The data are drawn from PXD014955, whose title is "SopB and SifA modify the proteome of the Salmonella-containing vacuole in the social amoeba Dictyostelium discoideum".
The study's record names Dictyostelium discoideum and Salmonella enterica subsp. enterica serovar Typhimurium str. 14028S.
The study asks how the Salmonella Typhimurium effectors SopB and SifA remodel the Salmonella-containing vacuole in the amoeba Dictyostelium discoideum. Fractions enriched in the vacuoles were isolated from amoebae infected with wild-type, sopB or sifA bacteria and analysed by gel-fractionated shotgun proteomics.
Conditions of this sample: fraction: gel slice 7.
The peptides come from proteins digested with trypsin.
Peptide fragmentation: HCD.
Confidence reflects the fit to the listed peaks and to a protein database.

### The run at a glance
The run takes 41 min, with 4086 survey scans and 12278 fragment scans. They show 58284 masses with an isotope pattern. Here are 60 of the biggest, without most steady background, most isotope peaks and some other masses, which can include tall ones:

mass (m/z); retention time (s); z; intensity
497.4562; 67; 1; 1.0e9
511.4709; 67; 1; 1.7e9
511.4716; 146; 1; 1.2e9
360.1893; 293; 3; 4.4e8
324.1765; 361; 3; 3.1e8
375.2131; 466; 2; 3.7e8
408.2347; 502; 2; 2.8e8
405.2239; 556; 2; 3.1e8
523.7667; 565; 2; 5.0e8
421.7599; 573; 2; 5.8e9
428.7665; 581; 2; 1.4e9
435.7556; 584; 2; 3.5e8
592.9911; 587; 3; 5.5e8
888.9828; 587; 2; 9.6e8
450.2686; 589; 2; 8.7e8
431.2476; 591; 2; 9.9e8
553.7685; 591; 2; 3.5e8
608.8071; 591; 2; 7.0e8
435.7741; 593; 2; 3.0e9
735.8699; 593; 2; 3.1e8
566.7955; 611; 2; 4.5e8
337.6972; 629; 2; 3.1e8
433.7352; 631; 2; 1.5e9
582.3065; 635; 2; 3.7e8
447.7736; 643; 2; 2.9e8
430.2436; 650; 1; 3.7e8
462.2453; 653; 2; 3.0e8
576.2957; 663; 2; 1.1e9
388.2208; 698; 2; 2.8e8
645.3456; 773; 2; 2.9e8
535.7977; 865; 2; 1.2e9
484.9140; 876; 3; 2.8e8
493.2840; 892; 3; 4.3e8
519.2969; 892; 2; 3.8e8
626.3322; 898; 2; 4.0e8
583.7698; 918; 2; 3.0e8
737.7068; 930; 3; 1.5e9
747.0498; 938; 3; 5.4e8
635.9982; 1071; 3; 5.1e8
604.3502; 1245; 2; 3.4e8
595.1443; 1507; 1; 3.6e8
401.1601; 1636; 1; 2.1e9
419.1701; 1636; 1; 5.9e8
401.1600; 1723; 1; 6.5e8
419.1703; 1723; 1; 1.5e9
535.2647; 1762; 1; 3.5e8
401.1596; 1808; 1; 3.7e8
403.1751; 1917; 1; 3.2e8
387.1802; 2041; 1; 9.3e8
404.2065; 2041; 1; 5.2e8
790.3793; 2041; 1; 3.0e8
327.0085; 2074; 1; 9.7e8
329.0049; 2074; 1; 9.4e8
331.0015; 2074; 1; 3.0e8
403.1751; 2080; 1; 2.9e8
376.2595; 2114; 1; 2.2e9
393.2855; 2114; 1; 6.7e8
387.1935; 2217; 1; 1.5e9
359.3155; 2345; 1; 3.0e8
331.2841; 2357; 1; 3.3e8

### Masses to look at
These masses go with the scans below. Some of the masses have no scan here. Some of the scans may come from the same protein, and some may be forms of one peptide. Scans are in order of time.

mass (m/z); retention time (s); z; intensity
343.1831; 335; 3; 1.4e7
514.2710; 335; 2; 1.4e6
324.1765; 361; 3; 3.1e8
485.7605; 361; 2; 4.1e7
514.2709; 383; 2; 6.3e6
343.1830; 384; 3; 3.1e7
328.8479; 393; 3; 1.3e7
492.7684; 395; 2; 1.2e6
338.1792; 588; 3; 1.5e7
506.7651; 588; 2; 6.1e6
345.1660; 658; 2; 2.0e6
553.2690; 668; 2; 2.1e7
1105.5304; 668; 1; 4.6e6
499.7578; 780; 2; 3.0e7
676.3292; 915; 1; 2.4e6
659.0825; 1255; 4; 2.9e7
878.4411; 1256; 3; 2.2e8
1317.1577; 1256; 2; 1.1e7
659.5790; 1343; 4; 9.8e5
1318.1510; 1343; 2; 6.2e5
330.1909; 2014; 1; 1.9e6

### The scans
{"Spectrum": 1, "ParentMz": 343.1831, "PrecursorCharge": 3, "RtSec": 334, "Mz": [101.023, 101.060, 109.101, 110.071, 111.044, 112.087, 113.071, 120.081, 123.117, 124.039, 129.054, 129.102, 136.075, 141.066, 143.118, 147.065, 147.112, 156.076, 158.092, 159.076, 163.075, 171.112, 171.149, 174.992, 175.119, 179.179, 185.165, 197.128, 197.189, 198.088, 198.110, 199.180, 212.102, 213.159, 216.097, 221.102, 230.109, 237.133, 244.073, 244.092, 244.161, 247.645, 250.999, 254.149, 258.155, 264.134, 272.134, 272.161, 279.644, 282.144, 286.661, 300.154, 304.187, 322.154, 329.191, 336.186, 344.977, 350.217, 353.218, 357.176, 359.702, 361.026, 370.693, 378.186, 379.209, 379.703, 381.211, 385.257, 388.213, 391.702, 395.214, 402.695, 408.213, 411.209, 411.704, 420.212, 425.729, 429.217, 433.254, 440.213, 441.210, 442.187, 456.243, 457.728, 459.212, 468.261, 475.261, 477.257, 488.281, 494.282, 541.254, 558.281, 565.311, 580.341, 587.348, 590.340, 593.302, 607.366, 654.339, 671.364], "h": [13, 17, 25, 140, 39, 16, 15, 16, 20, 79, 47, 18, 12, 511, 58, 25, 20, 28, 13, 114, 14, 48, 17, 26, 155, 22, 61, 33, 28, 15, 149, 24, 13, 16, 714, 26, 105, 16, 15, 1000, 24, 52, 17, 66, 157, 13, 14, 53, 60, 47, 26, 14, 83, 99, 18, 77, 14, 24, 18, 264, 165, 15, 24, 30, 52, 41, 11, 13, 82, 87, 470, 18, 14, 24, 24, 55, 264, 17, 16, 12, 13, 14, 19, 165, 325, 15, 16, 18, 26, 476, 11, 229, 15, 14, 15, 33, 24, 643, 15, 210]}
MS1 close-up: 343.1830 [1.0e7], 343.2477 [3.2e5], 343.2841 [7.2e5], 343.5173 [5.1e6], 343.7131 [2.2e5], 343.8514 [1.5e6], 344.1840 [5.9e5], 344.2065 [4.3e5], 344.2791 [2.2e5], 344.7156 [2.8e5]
Peaks accounted for: imm. H 110.071, imm. R-NH3 112.087, a2 143.118, y1-NH3 158.092, b2 171.112, y1 175.119, y3-CH4SO 2+ 198.110, y3 2+ 230.109, y4-CH4SO 2+ 247.645, y2-CH4SO 258.155, y4 2+ 279.644, y5-CH4SO 2+ 304.187, y2 322.154, y5 2+ 336.186, internal LVH 350.217, b3 357.176, y3-CH4SO 395.214, y6-H2O 2+ 420.212, y7-CH4SO 2+ 425.729, y6 2+ 429.217, y3-NH3 442.187, internal GE(cam)LV 456.243, y7 2+ 457.728, y3 459.212, y4-CH4SO 494.282, y4-NH3 541.254, y4 558.281, y5-CH4SO 607.366, y5-NH3 654.339, y5 671.364
Shortlist:
1. LGE(cam)LVHM(ox)R	fairly high
From: Large ribosomal subunit protein eL8 (rpl7a, Q54ZD1)

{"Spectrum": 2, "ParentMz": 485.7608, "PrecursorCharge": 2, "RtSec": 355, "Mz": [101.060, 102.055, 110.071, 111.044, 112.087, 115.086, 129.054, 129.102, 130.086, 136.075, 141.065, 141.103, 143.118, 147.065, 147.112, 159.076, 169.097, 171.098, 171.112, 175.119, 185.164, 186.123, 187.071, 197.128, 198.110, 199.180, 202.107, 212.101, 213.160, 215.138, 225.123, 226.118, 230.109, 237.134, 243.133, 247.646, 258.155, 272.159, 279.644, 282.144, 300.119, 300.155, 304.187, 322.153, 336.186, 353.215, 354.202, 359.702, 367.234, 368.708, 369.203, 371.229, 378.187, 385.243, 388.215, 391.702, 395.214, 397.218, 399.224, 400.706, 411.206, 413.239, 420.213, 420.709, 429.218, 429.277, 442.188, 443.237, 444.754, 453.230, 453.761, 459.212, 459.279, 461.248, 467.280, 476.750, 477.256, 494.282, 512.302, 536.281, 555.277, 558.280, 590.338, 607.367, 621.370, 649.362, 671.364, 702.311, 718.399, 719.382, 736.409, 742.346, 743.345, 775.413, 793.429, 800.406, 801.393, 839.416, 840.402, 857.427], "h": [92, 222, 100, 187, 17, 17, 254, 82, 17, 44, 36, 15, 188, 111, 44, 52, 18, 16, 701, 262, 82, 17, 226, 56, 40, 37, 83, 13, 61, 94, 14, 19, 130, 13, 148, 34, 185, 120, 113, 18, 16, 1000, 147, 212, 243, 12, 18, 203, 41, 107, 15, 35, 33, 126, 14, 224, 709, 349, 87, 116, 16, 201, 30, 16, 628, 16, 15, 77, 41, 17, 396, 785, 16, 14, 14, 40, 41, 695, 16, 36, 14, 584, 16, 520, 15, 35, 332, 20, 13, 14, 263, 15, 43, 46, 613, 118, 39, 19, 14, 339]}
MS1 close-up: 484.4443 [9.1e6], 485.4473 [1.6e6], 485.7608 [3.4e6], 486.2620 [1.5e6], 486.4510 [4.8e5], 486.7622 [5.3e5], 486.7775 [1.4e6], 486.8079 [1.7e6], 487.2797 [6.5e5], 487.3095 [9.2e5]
Relative to scan 1, the neutral mass is about 57.02 Da lighter. Recurring here: that scan's b2, y1, y2, y3, y4, y4 2+, y5 and y5 2+. Shifted by that mass, divided by the ion's charge: scan 1's b3 to 300.155, y6 2+ to 400.706, y7 2+ to 429.218.
Peaks accounted for: imm. E 102.055, imm. H 110.071, imm. R-NH3 112.087, a2 143.118, internal GE-CO 159.076, b2 171.112, y1 175.119, internal LV-CO 185.164, internal GE 187.071, internal LV 213.160, internal EL-CO 215.138, internal EL-H2O 225.123, internal VH 237.134, internal EL 243.133, y4-CH4SO 2+ 247.646, y2-CH4SO 258.155, a3 272.159, y4 2+ 279.644, b3-H2O 282.144, b3 300.155, y5-CH4SO 2+ 304.187, y2 322.153, y5 2+ 336.186, y6-CH4SO 2+ 368.708, a4 385.243, y6-H2O 2+ 391.702, y3-CH4SO 395.214, y7-CH4SO 2+ 397.218, internal GELV 399.224, y6 2+ 400.706, b4 413.239, y7-H2O 2+ 420.213, y7-NH3 2+ 420.709, y7 2+ 429.218, y3-NH3 442.188, p-CH4SO 2+ 453.761, y3 459.212, p-H2O 2+ 476.750, p-H2O 2+ iso1 477.256, y4-CH4SO 494.282, b5 512.302, y4 558.280, y5-CH4SO 607.367, a6 621.370, b6 649.362, y5 671.364, y6-CH4SO 736.409, y7-CH4SO 793.429, y6 800.406, y7-H2O 839.416, y7-NH3 840.402, y7 857.427
Shortlist:
1. LGELVHM(ox)R	high
From: Large ribosomal subunit protein eL8 (rpl7a, Q54ZD1)

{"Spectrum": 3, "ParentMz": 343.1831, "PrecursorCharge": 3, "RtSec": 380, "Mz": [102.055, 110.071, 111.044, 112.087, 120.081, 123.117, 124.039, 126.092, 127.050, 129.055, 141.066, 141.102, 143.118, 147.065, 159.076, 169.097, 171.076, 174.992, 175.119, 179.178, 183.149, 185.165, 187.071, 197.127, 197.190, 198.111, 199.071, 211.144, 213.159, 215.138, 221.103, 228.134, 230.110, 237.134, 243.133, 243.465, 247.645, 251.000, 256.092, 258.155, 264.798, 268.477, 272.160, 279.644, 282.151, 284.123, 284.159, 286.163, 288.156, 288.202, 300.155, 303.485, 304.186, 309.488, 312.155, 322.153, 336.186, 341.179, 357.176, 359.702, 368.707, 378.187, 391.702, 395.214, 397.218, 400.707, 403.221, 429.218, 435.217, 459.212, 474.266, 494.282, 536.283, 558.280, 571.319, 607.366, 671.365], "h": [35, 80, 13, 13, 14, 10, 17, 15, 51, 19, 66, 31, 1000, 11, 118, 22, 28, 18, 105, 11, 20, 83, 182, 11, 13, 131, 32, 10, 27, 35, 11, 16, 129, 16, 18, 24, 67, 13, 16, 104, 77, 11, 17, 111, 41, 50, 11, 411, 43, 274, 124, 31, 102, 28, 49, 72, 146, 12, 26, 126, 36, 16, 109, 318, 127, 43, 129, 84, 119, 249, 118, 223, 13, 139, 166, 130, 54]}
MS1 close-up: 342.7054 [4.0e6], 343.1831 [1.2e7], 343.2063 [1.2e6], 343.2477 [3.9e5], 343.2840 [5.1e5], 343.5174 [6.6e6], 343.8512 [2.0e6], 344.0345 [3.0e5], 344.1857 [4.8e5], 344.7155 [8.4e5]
The same precursor as scan 1. A modification may sit on another residue here, which would move the fragments between the two sites. Shared peaks include scan 1's y1, y2, y3, y3 2+, y4, y4 2+, y5 and y5 2+.
Peaks accounted for: imm. E 102.055, imm. H 110.071, imm. R-NH3 112.087, a1 143.118, y1 175.119, y3-CH4SO 2+ 198.111, b2 228.134, y3 2+ 230.110, y4-CH4SO 2+ 247.645, y2-CH4SO 258.155, y4 2+ 279.644, internal GEL 300.155, y5-CH4SO 2+ 304.186, y2 322.153, y5 2+ 336.186, b3 357.176, y6-CH4SO 2+ 368.707, y6-H2O 2+ 391.702, y3-CH4SO 395.214, y7-CH4SO 2+ 397.218, y6 2+ 400.707, y7 2+ 429.218, y3 459.212, y4-CH4SO 494.282, y4 558.280, y5-CH4SO 607.366, y5 671.365
Shortlist:
1. (cam)-LGELVHM(ox)R	fairly high
From: Large ribosomal subunit protein eL8 (rpl7a, Q54ZD1)

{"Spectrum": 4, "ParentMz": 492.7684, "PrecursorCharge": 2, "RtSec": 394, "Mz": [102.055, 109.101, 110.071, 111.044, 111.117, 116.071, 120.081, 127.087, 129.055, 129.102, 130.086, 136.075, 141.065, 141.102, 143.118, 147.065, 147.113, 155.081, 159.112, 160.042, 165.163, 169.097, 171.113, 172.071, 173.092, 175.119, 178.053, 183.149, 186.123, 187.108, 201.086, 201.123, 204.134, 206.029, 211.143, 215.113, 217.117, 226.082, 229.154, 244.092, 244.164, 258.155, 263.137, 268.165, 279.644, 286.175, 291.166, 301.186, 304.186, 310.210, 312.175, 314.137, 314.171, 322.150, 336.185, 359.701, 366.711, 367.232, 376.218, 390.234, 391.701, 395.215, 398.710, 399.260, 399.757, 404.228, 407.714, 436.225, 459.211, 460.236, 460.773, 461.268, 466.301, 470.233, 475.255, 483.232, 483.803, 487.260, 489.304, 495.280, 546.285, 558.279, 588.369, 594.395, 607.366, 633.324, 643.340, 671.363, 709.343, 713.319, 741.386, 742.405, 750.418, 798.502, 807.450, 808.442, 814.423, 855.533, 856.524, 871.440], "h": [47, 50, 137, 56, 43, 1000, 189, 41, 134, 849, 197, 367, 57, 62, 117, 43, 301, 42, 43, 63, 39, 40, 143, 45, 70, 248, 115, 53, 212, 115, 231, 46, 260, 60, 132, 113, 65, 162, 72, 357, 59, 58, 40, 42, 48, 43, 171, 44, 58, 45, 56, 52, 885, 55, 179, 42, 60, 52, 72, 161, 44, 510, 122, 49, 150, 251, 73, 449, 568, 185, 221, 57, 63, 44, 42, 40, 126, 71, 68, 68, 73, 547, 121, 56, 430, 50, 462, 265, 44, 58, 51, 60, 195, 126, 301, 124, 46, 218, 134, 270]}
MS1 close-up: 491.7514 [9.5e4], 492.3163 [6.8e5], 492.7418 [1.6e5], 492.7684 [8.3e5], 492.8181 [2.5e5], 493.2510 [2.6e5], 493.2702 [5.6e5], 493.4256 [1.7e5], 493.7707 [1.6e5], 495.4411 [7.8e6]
Relative to scan 2, this peptide measures about 14.02 Da heavier. Recurring here: scan 2's b2, y1, y2, y3, y4, y4 2+, y5 and y5 2+. Shifted by that mass, divided by the ion's charge: scan 2's b3 to 314.171, y6 to 814.423, y6 2+ to 407.714, y7 to 871.440, y7 2+ to 436.225.
Peaks accounted for: imm. H 110.071, a2 143.118, b2 171.113, y1 175.119, y2-CH4SO 258.155, y4 2+ 279.644, a3 286.175, y5-CH4SO 2+ 304.186, b3 314.171, y2 322.150, y5 2+ 336.185, y3-CH4SO 395.215, y6-H2O 2+ 398.710, y7-CH4SO 2+ 404.228, y6 2+ 407.714, y7 2+ 436.225, y3 459.211, y4 558.279, y5-CH4SO 607.366, y5 671.363, y6-CH4SO 750.418, y6 814.423, y7 871.440
Shortlist:
1. LGE(me)LVHM(ox)R	fairly high
From: Large ribosomal subunit protein eL8 (rpl7a, Q54ZD1)

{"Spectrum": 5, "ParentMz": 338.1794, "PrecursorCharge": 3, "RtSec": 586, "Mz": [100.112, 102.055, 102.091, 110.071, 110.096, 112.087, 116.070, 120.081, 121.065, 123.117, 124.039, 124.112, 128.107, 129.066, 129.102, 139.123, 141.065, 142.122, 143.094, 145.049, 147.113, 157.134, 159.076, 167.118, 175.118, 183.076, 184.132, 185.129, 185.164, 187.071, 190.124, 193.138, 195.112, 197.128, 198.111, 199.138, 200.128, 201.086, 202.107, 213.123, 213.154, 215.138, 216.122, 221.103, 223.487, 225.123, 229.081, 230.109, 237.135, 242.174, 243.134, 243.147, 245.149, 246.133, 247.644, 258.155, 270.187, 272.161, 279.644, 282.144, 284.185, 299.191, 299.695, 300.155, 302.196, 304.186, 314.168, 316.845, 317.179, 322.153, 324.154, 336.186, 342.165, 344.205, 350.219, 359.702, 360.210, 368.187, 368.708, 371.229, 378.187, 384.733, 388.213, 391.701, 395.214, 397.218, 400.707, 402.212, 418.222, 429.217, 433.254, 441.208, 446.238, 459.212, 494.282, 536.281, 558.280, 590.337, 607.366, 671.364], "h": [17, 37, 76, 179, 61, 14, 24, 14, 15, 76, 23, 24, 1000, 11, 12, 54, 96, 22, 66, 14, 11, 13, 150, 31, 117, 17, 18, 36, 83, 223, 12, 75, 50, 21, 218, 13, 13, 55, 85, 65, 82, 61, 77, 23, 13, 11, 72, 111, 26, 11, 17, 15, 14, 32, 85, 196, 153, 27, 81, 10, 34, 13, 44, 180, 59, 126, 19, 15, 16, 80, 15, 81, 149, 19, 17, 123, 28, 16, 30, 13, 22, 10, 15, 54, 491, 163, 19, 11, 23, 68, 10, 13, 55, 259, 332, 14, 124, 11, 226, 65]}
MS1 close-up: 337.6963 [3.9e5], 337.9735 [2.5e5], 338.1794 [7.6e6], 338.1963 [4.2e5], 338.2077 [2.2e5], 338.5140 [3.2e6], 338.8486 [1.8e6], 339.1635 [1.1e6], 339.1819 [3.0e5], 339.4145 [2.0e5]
Against scan 1, this peptide measures about 15.01 Da lighter. The peaks in common include that scan's y1, y2, y3, y3 2+, y4, y4 2+, y5 and y5 2+. Shifted by that mass: scan 1's b3 to 342.165.
Peaks accounted for: imm. E 102.055, imm. H 110.071, imm. R-NH3 112.087, a1 128.107, y1 175.118, a2 185.129, b2-H2O 195.112, y3-CH4SO 2+ 198.111, b2 213.123, y3 2+ 230.109, y4-CH4SO 2+ 247.644, y2-CH4SO 258.155, y4 2+ 279.644, internal GEL-H2O 282.144, internal GEL 300.155, y5-CH4SO 2+ 304.186, a3 314.168, p-CH4SO 3+ 316.845, p-CH4SO 3+ iso1 317.179, y2 322.153, b3-H2O 324.154, y5 2+ 336.186, b3 342.165, internal LVH 350.219, y6-CH4SO 2+ 368.708, y6-H2O 2+ 391.701, y3-CH4SO 395.214, y7-CH4SO 2+ 397.218, y6 2+ 400.707, y7 2+ 429.217, y3 459.212, y4-CH4SO 494.282, y4 558.280, y5-CH4SO 607.366, y5 671.364
Shortlist:
1. (ac)-LGELVHM(ox)R	fairly high
From: Large ribosomal subunit protein eL8 (rpl7a, Q54ZD1)

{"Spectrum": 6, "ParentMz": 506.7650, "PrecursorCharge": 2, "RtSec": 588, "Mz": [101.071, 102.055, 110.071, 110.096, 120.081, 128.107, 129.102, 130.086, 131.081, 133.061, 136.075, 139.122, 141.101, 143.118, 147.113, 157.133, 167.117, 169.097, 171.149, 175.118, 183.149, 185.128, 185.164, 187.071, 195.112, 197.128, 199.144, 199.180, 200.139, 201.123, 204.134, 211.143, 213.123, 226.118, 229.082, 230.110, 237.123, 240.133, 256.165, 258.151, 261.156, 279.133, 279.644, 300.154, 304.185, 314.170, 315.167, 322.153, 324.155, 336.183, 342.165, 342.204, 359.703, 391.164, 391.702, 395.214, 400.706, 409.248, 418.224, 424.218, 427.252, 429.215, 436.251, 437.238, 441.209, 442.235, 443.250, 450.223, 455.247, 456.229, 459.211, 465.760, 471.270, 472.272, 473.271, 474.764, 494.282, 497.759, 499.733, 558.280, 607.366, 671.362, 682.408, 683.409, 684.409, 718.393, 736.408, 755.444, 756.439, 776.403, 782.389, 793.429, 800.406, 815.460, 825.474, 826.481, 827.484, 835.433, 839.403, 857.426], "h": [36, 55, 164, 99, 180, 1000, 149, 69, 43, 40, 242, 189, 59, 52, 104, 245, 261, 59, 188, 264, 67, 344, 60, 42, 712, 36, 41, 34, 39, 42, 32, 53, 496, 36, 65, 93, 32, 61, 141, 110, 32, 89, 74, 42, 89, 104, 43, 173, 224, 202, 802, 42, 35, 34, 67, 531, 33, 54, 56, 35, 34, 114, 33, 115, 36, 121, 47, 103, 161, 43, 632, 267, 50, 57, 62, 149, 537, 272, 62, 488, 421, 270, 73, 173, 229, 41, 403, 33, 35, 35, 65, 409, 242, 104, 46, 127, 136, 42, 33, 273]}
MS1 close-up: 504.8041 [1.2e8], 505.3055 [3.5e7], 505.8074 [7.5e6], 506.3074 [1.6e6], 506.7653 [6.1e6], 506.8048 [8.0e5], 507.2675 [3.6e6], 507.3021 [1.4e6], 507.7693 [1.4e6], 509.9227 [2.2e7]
Same neutral mass as scan 5, in a different charge state and at about the same time. The peaks in common include that scan's y2, y3, y4, y4 2+, y5, y5 2+, y6 2+ and y7 2+.
Peaks accounted for: imm. E 102.055, imm. H 110.071, a1 128.107, y1 175.118, a2 185.128, internal GE 187.071, b2-H2O 195.112, b2 213.123, y4 2+ 279.644, internal GEL 300.154, y5-CH4SO 2+ 304.185, a3 314.170, y2 322.153, b3-H2O 324.155, y5 2+ 336.183, b3 342.165, internal ELV 342.204, y6-H2O 2+ 391.702, y3-CH4SO 395.214, y6 2+ 400.706, a4 427.252, y7 2+ 429.215, b4-H2O 437.238, b4 455.247, y3 459.211, p-CH4SO 2+ 474.764, y4-CH4SO 494.282, p-H2O 2+ 497.759, y4 558.280, y5-CH4SO 607.366, y5 671.362, y6-CH4SO 736.408, y6-H2O 782.389, y7-CH4SO 793.429, y6 800.406, y7 857.426
Shortlist:
1. (ac)-LGELVHM(ox)R	fairly high
From: Large ribosomal subunit protein eL8 (rpl7a, Q54ZD1)

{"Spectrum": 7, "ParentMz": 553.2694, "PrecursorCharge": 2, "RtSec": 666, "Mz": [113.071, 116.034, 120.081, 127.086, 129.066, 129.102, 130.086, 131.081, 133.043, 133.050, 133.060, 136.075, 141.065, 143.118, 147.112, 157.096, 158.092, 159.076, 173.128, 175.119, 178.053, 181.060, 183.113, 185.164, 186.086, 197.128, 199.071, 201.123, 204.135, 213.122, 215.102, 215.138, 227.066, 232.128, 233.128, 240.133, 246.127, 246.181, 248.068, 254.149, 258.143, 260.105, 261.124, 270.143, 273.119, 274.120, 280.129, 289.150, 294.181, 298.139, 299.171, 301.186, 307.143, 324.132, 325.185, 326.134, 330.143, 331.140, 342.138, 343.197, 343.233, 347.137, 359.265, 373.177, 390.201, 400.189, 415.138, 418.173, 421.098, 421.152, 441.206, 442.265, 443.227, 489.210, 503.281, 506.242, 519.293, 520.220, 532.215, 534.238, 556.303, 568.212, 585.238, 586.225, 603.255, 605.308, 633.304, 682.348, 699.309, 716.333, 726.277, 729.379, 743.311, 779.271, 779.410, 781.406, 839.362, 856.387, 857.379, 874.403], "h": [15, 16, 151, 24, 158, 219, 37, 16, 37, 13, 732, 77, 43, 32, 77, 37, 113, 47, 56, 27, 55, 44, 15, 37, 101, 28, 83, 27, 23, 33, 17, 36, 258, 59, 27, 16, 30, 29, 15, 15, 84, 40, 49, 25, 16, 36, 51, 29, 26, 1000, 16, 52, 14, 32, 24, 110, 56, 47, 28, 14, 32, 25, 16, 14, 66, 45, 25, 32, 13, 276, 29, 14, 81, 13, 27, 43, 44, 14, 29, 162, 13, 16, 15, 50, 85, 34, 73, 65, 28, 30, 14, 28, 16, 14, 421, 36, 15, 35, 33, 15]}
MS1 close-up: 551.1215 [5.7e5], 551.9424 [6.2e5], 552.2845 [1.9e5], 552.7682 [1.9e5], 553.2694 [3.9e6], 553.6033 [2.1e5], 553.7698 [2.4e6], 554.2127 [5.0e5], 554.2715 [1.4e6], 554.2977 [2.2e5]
Peaks accounted for: y1-NH3 116.034, imm. C(cam) 133.043, y1 133.060, a2 158.092, b2 186.086, y2-NH3 215.102, y2 232.128, internal TGV-H2O 240.133, internal TGV 258.143, b3 273.119, y3 289.150, internal C(cam)VA 331.140, internal ALTG 343.197, internal SC(cam)V 347.137, y4 390.201, b4-H2O 415.138, internal ASC(cam)V 418.173, y5 503.281, b5 532.215, y6-H2O 556.303, b6-H2O 585.238, b6-NH3 586.225, b6 603.255, b7-NH3 699.309, b7 716.333, b9-H2O 856.387, b9-NH3 857.379, b9 874.403
Shortlist:
1. NASC(cam)VALTGVN	high
From: Large ribosomal subunit protein eL8 (rpl7a, Q54ZD1)

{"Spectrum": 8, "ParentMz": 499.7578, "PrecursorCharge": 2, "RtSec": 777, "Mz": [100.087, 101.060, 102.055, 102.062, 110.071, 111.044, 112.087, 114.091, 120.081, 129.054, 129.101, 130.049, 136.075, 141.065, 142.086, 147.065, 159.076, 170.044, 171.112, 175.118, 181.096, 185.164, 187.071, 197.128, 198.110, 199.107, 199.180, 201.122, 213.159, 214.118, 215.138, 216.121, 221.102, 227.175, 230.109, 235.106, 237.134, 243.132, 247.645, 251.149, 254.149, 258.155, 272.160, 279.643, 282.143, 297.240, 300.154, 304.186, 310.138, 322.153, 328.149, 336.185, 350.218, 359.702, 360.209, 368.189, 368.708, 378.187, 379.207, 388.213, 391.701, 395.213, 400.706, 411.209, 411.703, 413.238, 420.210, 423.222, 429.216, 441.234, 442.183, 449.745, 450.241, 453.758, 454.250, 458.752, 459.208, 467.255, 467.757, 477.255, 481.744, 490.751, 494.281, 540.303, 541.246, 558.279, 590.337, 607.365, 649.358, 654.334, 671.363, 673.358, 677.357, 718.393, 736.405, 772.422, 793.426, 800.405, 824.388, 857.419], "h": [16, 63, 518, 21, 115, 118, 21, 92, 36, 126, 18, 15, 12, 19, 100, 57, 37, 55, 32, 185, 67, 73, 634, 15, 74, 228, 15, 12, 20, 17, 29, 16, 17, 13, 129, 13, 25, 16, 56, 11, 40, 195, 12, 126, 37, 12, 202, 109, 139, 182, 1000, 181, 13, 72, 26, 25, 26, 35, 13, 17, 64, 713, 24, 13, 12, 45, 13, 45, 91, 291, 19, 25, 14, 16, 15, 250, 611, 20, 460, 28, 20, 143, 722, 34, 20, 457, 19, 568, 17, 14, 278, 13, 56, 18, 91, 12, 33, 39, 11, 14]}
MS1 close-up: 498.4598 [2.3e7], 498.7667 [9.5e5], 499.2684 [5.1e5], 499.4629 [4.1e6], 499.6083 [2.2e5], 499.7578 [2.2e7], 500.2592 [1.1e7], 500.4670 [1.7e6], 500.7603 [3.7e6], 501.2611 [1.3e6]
Compared with scan 2, this peptide measures about 27.99 Da heavier. Recurring here: that scan's y4, y4 2+, y5, y5 2+, y6, y6 2+, y7 and y7 2+. Moved by the same mass: that scan's b2 to 199.107, b3 to 328.149, b4 to 441.234, b5 to 540.303, b6 to 677.357.
Peaks accounted for: imm. E 102.055, imm. H 110.071, imm. R-NH3 112.087, a1 114.091, b1 142.086, internal GE-CO 159.076, a2 171.112, y1 175.118, b2-H2O 181.096, internal LV-CO 185.164, internal GE 187.071, b2 199.107, internal LV 213.159, internal EL-CO 215.138, internal VH 237.134, internal EL 243.132, y4-CH4SO 2+ 247.645, y2-CH4SO 258.155, y4 2+ 279.643, a3 300.154, y5-CH4SO 2+ 304.186, b3-H2O 310.138, y2 322.153, b3 328.149, y5 2+ 336.185, internal LVH 350.218, y6-CH4SO 2+ 368.708, y6-H2O 2+ 391.701, y3-CH4SO 395.213, y6 2+ 400.706, a4 413.238, y7-H2O 2+ 420.210, b4-H2O 423.222, y7 2+ 429.216, b4 441.234, y3-NH3 442.183, y3 459.208, p-CH4SO 2+ 467.757, p-H2O 2+ 490.751, y4-CH4SO 494.281, b5 540.303, y4 558.279, y5-CH4SO 607.365, y5-NH3 654.334, y5 671.363, b6 677.357, y6-CH4SO 736.405, y7-CH4SO 793.426, y6 800.405, b7 824.388, y7 857.419
Shortlist:
1. (fo)-LGELVHM(ox)R	fairly high
From: Large ribosomal subunit protein eL8 (rpl7a, Q54ZD1)

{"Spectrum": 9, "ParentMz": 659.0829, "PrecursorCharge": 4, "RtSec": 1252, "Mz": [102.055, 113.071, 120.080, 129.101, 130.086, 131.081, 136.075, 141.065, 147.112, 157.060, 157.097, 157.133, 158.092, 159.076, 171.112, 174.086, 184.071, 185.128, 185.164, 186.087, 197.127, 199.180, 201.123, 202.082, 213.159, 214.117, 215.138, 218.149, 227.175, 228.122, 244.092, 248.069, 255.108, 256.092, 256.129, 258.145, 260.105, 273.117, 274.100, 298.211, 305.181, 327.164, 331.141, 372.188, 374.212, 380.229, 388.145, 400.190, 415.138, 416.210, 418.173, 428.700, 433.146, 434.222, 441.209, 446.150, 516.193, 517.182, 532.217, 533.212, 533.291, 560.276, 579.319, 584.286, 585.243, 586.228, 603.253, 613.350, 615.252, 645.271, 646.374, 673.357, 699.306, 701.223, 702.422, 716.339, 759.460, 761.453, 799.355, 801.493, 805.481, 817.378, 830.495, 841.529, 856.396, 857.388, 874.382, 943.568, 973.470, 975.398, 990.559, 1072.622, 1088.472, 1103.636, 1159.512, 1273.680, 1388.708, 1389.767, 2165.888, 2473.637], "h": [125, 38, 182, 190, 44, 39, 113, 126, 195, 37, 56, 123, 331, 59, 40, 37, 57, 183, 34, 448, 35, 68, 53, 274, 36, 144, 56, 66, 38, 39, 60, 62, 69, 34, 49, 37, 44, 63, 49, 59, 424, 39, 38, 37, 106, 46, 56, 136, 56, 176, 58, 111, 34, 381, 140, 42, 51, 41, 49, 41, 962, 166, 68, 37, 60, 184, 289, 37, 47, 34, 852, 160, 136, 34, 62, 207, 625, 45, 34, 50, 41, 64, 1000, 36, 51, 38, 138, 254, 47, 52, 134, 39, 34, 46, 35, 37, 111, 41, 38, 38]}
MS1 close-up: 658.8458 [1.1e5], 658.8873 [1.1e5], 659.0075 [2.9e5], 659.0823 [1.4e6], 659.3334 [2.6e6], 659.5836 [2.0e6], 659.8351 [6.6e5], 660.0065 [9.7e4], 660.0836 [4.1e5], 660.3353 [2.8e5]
Relative to scan 7, the neutral mass is about 1527.78 Da heavier. The peaks in common include that scan's b2, b3, b5, b6 and b7.
Peaks accounted for: imm. E 102.055, y1-H2O 129.101, y1-NH3 130.086, internal AS-CO 131.081, internal AS-H2O 141.065, y1 147.112, internal GV 157.097, internal AL-CO 157.133, a2 158.092, internal AS 159.076, internal VA 171.112, internal NS-CO 174.086, internal NS-H2O 184.071, internal AL 185.128, internal LV-CO 185.164, b2 186.087, internal LT-H2O 197.127, internal LL-CO 199.180, y2-NH3 201.123, internal NS 202.082, internal LV 213.159, internal VN 214.117, internal LT 215.138, y2 218.149, internal LL 227.175, internal NE 244.092, internal SC(cam) 248.069, b3-H2O 255.108, b3-NH3 256.092, y5-H2O 2+ 258.145, internal C(cam)V 260.105, b3 273.117, internal SAD 274.100, internal LAL 298.211, y3 305.181, internal C(cam)VA 331.141, internal TGVN 372.188, y7 2+ 380.229, internal NSAD 388.145, b4-H2O 415.138, y4-H2O 416.210, internal ASC(cam)V 418.173, b4 433.146, y4 434.222, internal DSNE 446.150, b5 532.217, y5 533.291, b6-H2O 585.243, b6-NH3 586.228, b6 603.253, y6 646.374, b7-NH3 699.306, b7 716.339, y7 759.460, b8 817.378, y8 830.495, b9-H2O 856.396, b9-NH3 857.388, y9 943.568, b10 973.470, y10 1072.622, y12 1273.680, y13 1388.708
Shortlist:
1. NASC(cam)VALTGVNSADSNELALLVESAK	high
From: Large ribosomal subunit protein eL8 (rpl7a, Q54ZD1)

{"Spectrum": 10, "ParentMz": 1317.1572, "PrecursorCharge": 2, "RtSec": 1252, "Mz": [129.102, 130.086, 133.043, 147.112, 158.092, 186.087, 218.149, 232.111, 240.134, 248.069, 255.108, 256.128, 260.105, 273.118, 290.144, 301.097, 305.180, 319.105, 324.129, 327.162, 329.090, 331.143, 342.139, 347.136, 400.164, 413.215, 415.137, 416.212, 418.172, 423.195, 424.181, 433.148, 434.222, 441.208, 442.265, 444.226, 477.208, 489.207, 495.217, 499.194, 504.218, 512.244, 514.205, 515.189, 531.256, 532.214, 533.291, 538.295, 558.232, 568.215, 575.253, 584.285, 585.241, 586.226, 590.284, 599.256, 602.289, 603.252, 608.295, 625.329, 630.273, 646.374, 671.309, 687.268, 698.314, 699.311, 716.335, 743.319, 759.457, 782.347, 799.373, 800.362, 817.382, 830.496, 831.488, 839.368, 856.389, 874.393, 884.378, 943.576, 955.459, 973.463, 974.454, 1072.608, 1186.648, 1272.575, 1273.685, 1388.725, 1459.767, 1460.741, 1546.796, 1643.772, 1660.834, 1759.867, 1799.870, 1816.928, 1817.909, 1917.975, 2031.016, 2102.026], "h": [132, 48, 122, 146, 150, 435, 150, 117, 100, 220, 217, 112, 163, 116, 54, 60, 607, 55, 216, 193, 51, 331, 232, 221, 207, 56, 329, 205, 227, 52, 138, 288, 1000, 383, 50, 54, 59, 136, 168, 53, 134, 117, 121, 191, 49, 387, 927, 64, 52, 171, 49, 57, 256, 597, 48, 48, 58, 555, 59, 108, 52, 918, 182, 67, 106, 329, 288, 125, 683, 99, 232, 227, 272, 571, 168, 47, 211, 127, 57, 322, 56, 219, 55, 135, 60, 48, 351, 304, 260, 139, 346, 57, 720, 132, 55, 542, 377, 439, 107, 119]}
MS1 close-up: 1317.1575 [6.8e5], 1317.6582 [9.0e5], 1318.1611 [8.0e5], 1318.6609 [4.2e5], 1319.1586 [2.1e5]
Same neutral mass as scan 9, at another charge and at about the same time. Recurring here: scan 9's y5, y6, y7, y8, y9, y10, y12 and y13.
Peaks accounted for: y1-H2O 129.102, y1-NH3 130.086, imm. C(cam) 133.043, y1 147.112, a2 158.092, b2 186.087, y2 218.149, internal C(cam)V-CO 232.111, internal SC(cam) 248.069, b3-H2O 255.108, internal C(cam)V 260.105, b3 273.118, internal ASC(cam)-H2O 301.097, y3 305.180, internal ASC(cam) 319.105, internal C(cam)VA 331.143, internal SC(cam)V 347.136, b4-H2O 415.137, y4-H2O 416.212, internal ASC(cam)V 418.172, b4 433.148, y4 434.222, internal C(cam)VAL 444.226, a5 504.218, b5-H2O 514.205, b5-NH3 515.189, b5 532.214, y5 533.291, b6-H2O 585.241, b6-NH3 586.226, b6 603.252, y6 646.374, b7-NH3 699.311, b7 716.335, y7 759.457, b8-H2O 799.373, b8-NH3 800.362, b8 817.382, y8 830.496, b9-H2O 856.389, b9 874.393, y9 943.576, b10-H2O 955.459, b10 973.463, y10 1072.608, y11 1186.648, y12 1273.685, y13 1388.725, y14 1459.767, y15 1546.796, y16 1660.834, y18-NH3 1799.870, y18 1816.928, y19 1917.975
Shortlist:
1. NASC(cam)VALTGVNSADSNELALLVESAK	high
From: Large ribosomal subunit protein eL8 (rpl7a, Q54ZD1)

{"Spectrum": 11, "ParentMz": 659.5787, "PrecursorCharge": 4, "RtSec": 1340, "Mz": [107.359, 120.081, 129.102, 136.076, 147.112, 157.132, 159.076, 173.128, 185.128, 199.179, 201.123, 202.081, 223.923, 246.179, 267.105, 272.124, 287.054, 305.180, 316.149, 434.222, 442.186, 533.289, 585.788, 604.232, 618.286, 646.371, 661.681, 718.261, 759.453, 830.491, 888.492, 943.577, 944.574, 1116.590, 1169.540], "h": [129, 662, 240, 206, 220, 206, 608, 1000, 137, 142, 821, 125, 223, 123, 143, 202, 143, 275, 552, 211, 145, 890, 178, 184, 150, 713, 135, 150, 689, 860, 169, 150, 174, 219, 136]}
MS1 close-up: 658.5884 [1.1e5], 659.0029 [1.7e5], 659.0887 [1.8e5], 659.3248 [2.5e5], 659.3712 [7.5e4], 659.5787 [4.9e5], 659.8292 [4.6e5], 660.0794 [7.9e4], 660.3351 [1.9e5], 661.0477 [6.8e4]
Peaks accounted for: y1-H2O 129.102, y1 147.112, internal AL-CO 157.132, a2 159.076, internal AL 185.128, y2-NH3 201.123, internal NS 202.081, y3 305.180, internal VES 316.149, y4 434.222, y5 533.289, b6 604.232, y6 646.371, y7 759.453, y8 830.491, y9 943.577, y9 iso1 944.574
Shortlist:
1. N(deam)ASC(cam)VALTGVNSADSNELALLVESAK with an M+1 precursor	medium
2. NASC(cam)VALTGVN(deam)SADSNELALLVESAK with an M+1 precursor	very low
From: Large ribosomal subunit protein eL8 (rpl7a, Q54ZD1)

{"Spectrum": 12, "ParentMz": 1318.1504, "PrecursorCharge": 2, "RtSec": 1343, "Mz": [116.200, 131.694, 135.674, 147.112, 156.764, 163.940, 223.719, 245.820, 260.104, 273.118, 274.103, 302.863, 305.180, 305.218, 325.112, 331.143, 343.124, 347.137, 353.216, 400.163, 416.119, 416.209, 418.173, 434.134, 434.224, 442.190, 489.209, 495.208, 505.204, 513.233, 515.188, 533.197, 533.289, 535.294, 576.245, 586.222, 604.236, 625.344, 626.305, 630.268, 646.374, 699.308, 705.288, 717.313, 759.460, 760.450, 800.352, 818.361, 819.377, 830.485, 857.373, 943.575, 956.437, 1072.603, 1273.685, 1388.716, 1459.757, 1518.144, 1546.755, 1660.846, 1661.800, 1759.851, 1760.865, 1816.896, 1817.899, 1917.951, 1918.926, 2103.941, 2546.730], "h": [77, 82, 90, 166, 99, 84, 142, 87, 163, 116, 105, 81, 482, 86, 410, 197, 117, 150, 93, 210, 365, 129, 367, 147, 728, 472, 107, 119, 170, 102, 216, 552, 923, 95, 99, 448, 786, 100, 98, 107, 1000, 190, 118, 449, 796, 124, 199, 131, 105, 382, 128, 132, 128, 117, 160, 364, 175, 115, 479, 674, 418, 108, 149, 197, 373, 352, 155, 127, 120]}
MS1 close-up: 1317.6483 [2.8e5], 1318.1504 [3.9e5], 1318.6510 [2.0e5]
Peaks accounted for: y1 147.112, internal C(cam)V 260.104, internal NSA 273.118, b3 274.103, y3 305.180, internal C(cam)VA 331.143, internal SC(cam)V 347.137, b4-H2O 416.119, y4-H2O 416.209, internal ASC(cam)V 418.173, b4 434.134, y4 434.224, a5 505.204, b5-H2O 515.188, b5 533.197, y5 533.289, a6 576.245, b6-H2O 586.222, b6 604.236, y6 646.374, b7-H2O 699.308, b7 717.313, y7 759.460, b8-H2O 800.352, b8 818.361, y8 830.485, b9-H2O 857.373, y9 943.575, b10-H2O 956.437, y10 1072.603, y12 1273.685, y13 1388.716, y14 1459.757, y15 1546.755, y16 1660.846, y18 1816.896, y18 iso1 1817.899, y19 1917.951
Shortlist:
1. N(deam)ASC(cam)VALTGVNSADSNELALLVESAK with an M+1 precursor	fairly high
From: Large ribosomal subunit protein eL8 (rpl7a, Q54ZD1)

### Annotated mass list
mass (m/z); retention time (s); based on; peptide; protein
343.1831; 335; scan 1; LGE(cam)LVHM(ox)R; rpl7a
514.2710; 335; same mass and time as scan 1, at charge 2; LGE(cam)LVHM(ox)R; rpl7a
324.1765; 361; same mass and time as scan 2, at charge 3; LGELVHM(ox)R; rpl7a
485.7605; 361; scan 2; LGELVHM(ox)R; rpl7a
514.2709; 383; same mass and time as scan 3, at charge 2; (cam)-LGELVHM(ox)R; rpl7a
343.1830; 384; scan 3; (cam)-LGELVHM(ox)R; rpl7a
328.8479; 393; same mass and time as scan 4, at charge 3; LGE(me)LVHM(ox)R; rpl7a
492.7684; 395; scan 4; LGE(me)LVHM(ox)R; rpl7a
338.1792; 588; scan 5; (ac)-LGELVHM(ox)R; rpl7a
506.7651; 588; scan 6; (ac)-LGELVHM(ox)R; rpl7a
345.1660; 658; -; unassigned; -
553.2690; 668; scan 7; NASC(cam)VALTGVN; rpl7a
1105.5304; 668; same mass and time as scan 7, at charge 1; NASC(cam)VALTGVN; rpl7a
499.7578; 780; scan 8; (fo)-LGELVHM(ox)R; rpl7a
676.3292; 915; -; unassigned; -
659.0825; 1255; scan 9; NASC(cam)VALTGVNSADSNELALLVESAK; rpl7a
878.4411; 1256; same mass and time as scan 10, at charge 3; NASC(cam)VALTGVNSADSNELALLVESAK; rpl7a
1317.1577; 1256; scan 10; NASC(cam)VALTGVNSADSNELALLVESAK; rpl7a
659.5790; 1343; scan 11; N(deam)ASC(cam)VALTGVNSADSNELALLVESAK with an M+1 precursor (uncertain); rpl7a
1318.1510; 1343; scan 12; N(deam)ASC(cam)VALTGVNSADSNELALLVESAK with an M+1 precursor; rpl7a
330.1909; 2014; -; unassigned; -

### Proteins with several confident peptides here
- Scans 1, 2, 3, 4, 5, 6, 7, 8, 9, 10, 11 and 12: 3 peptides of Large ribosomal subunit protein eL8 (rpl7a, Q54ZD1). These scans cover residues 209-242 of its 285 residues.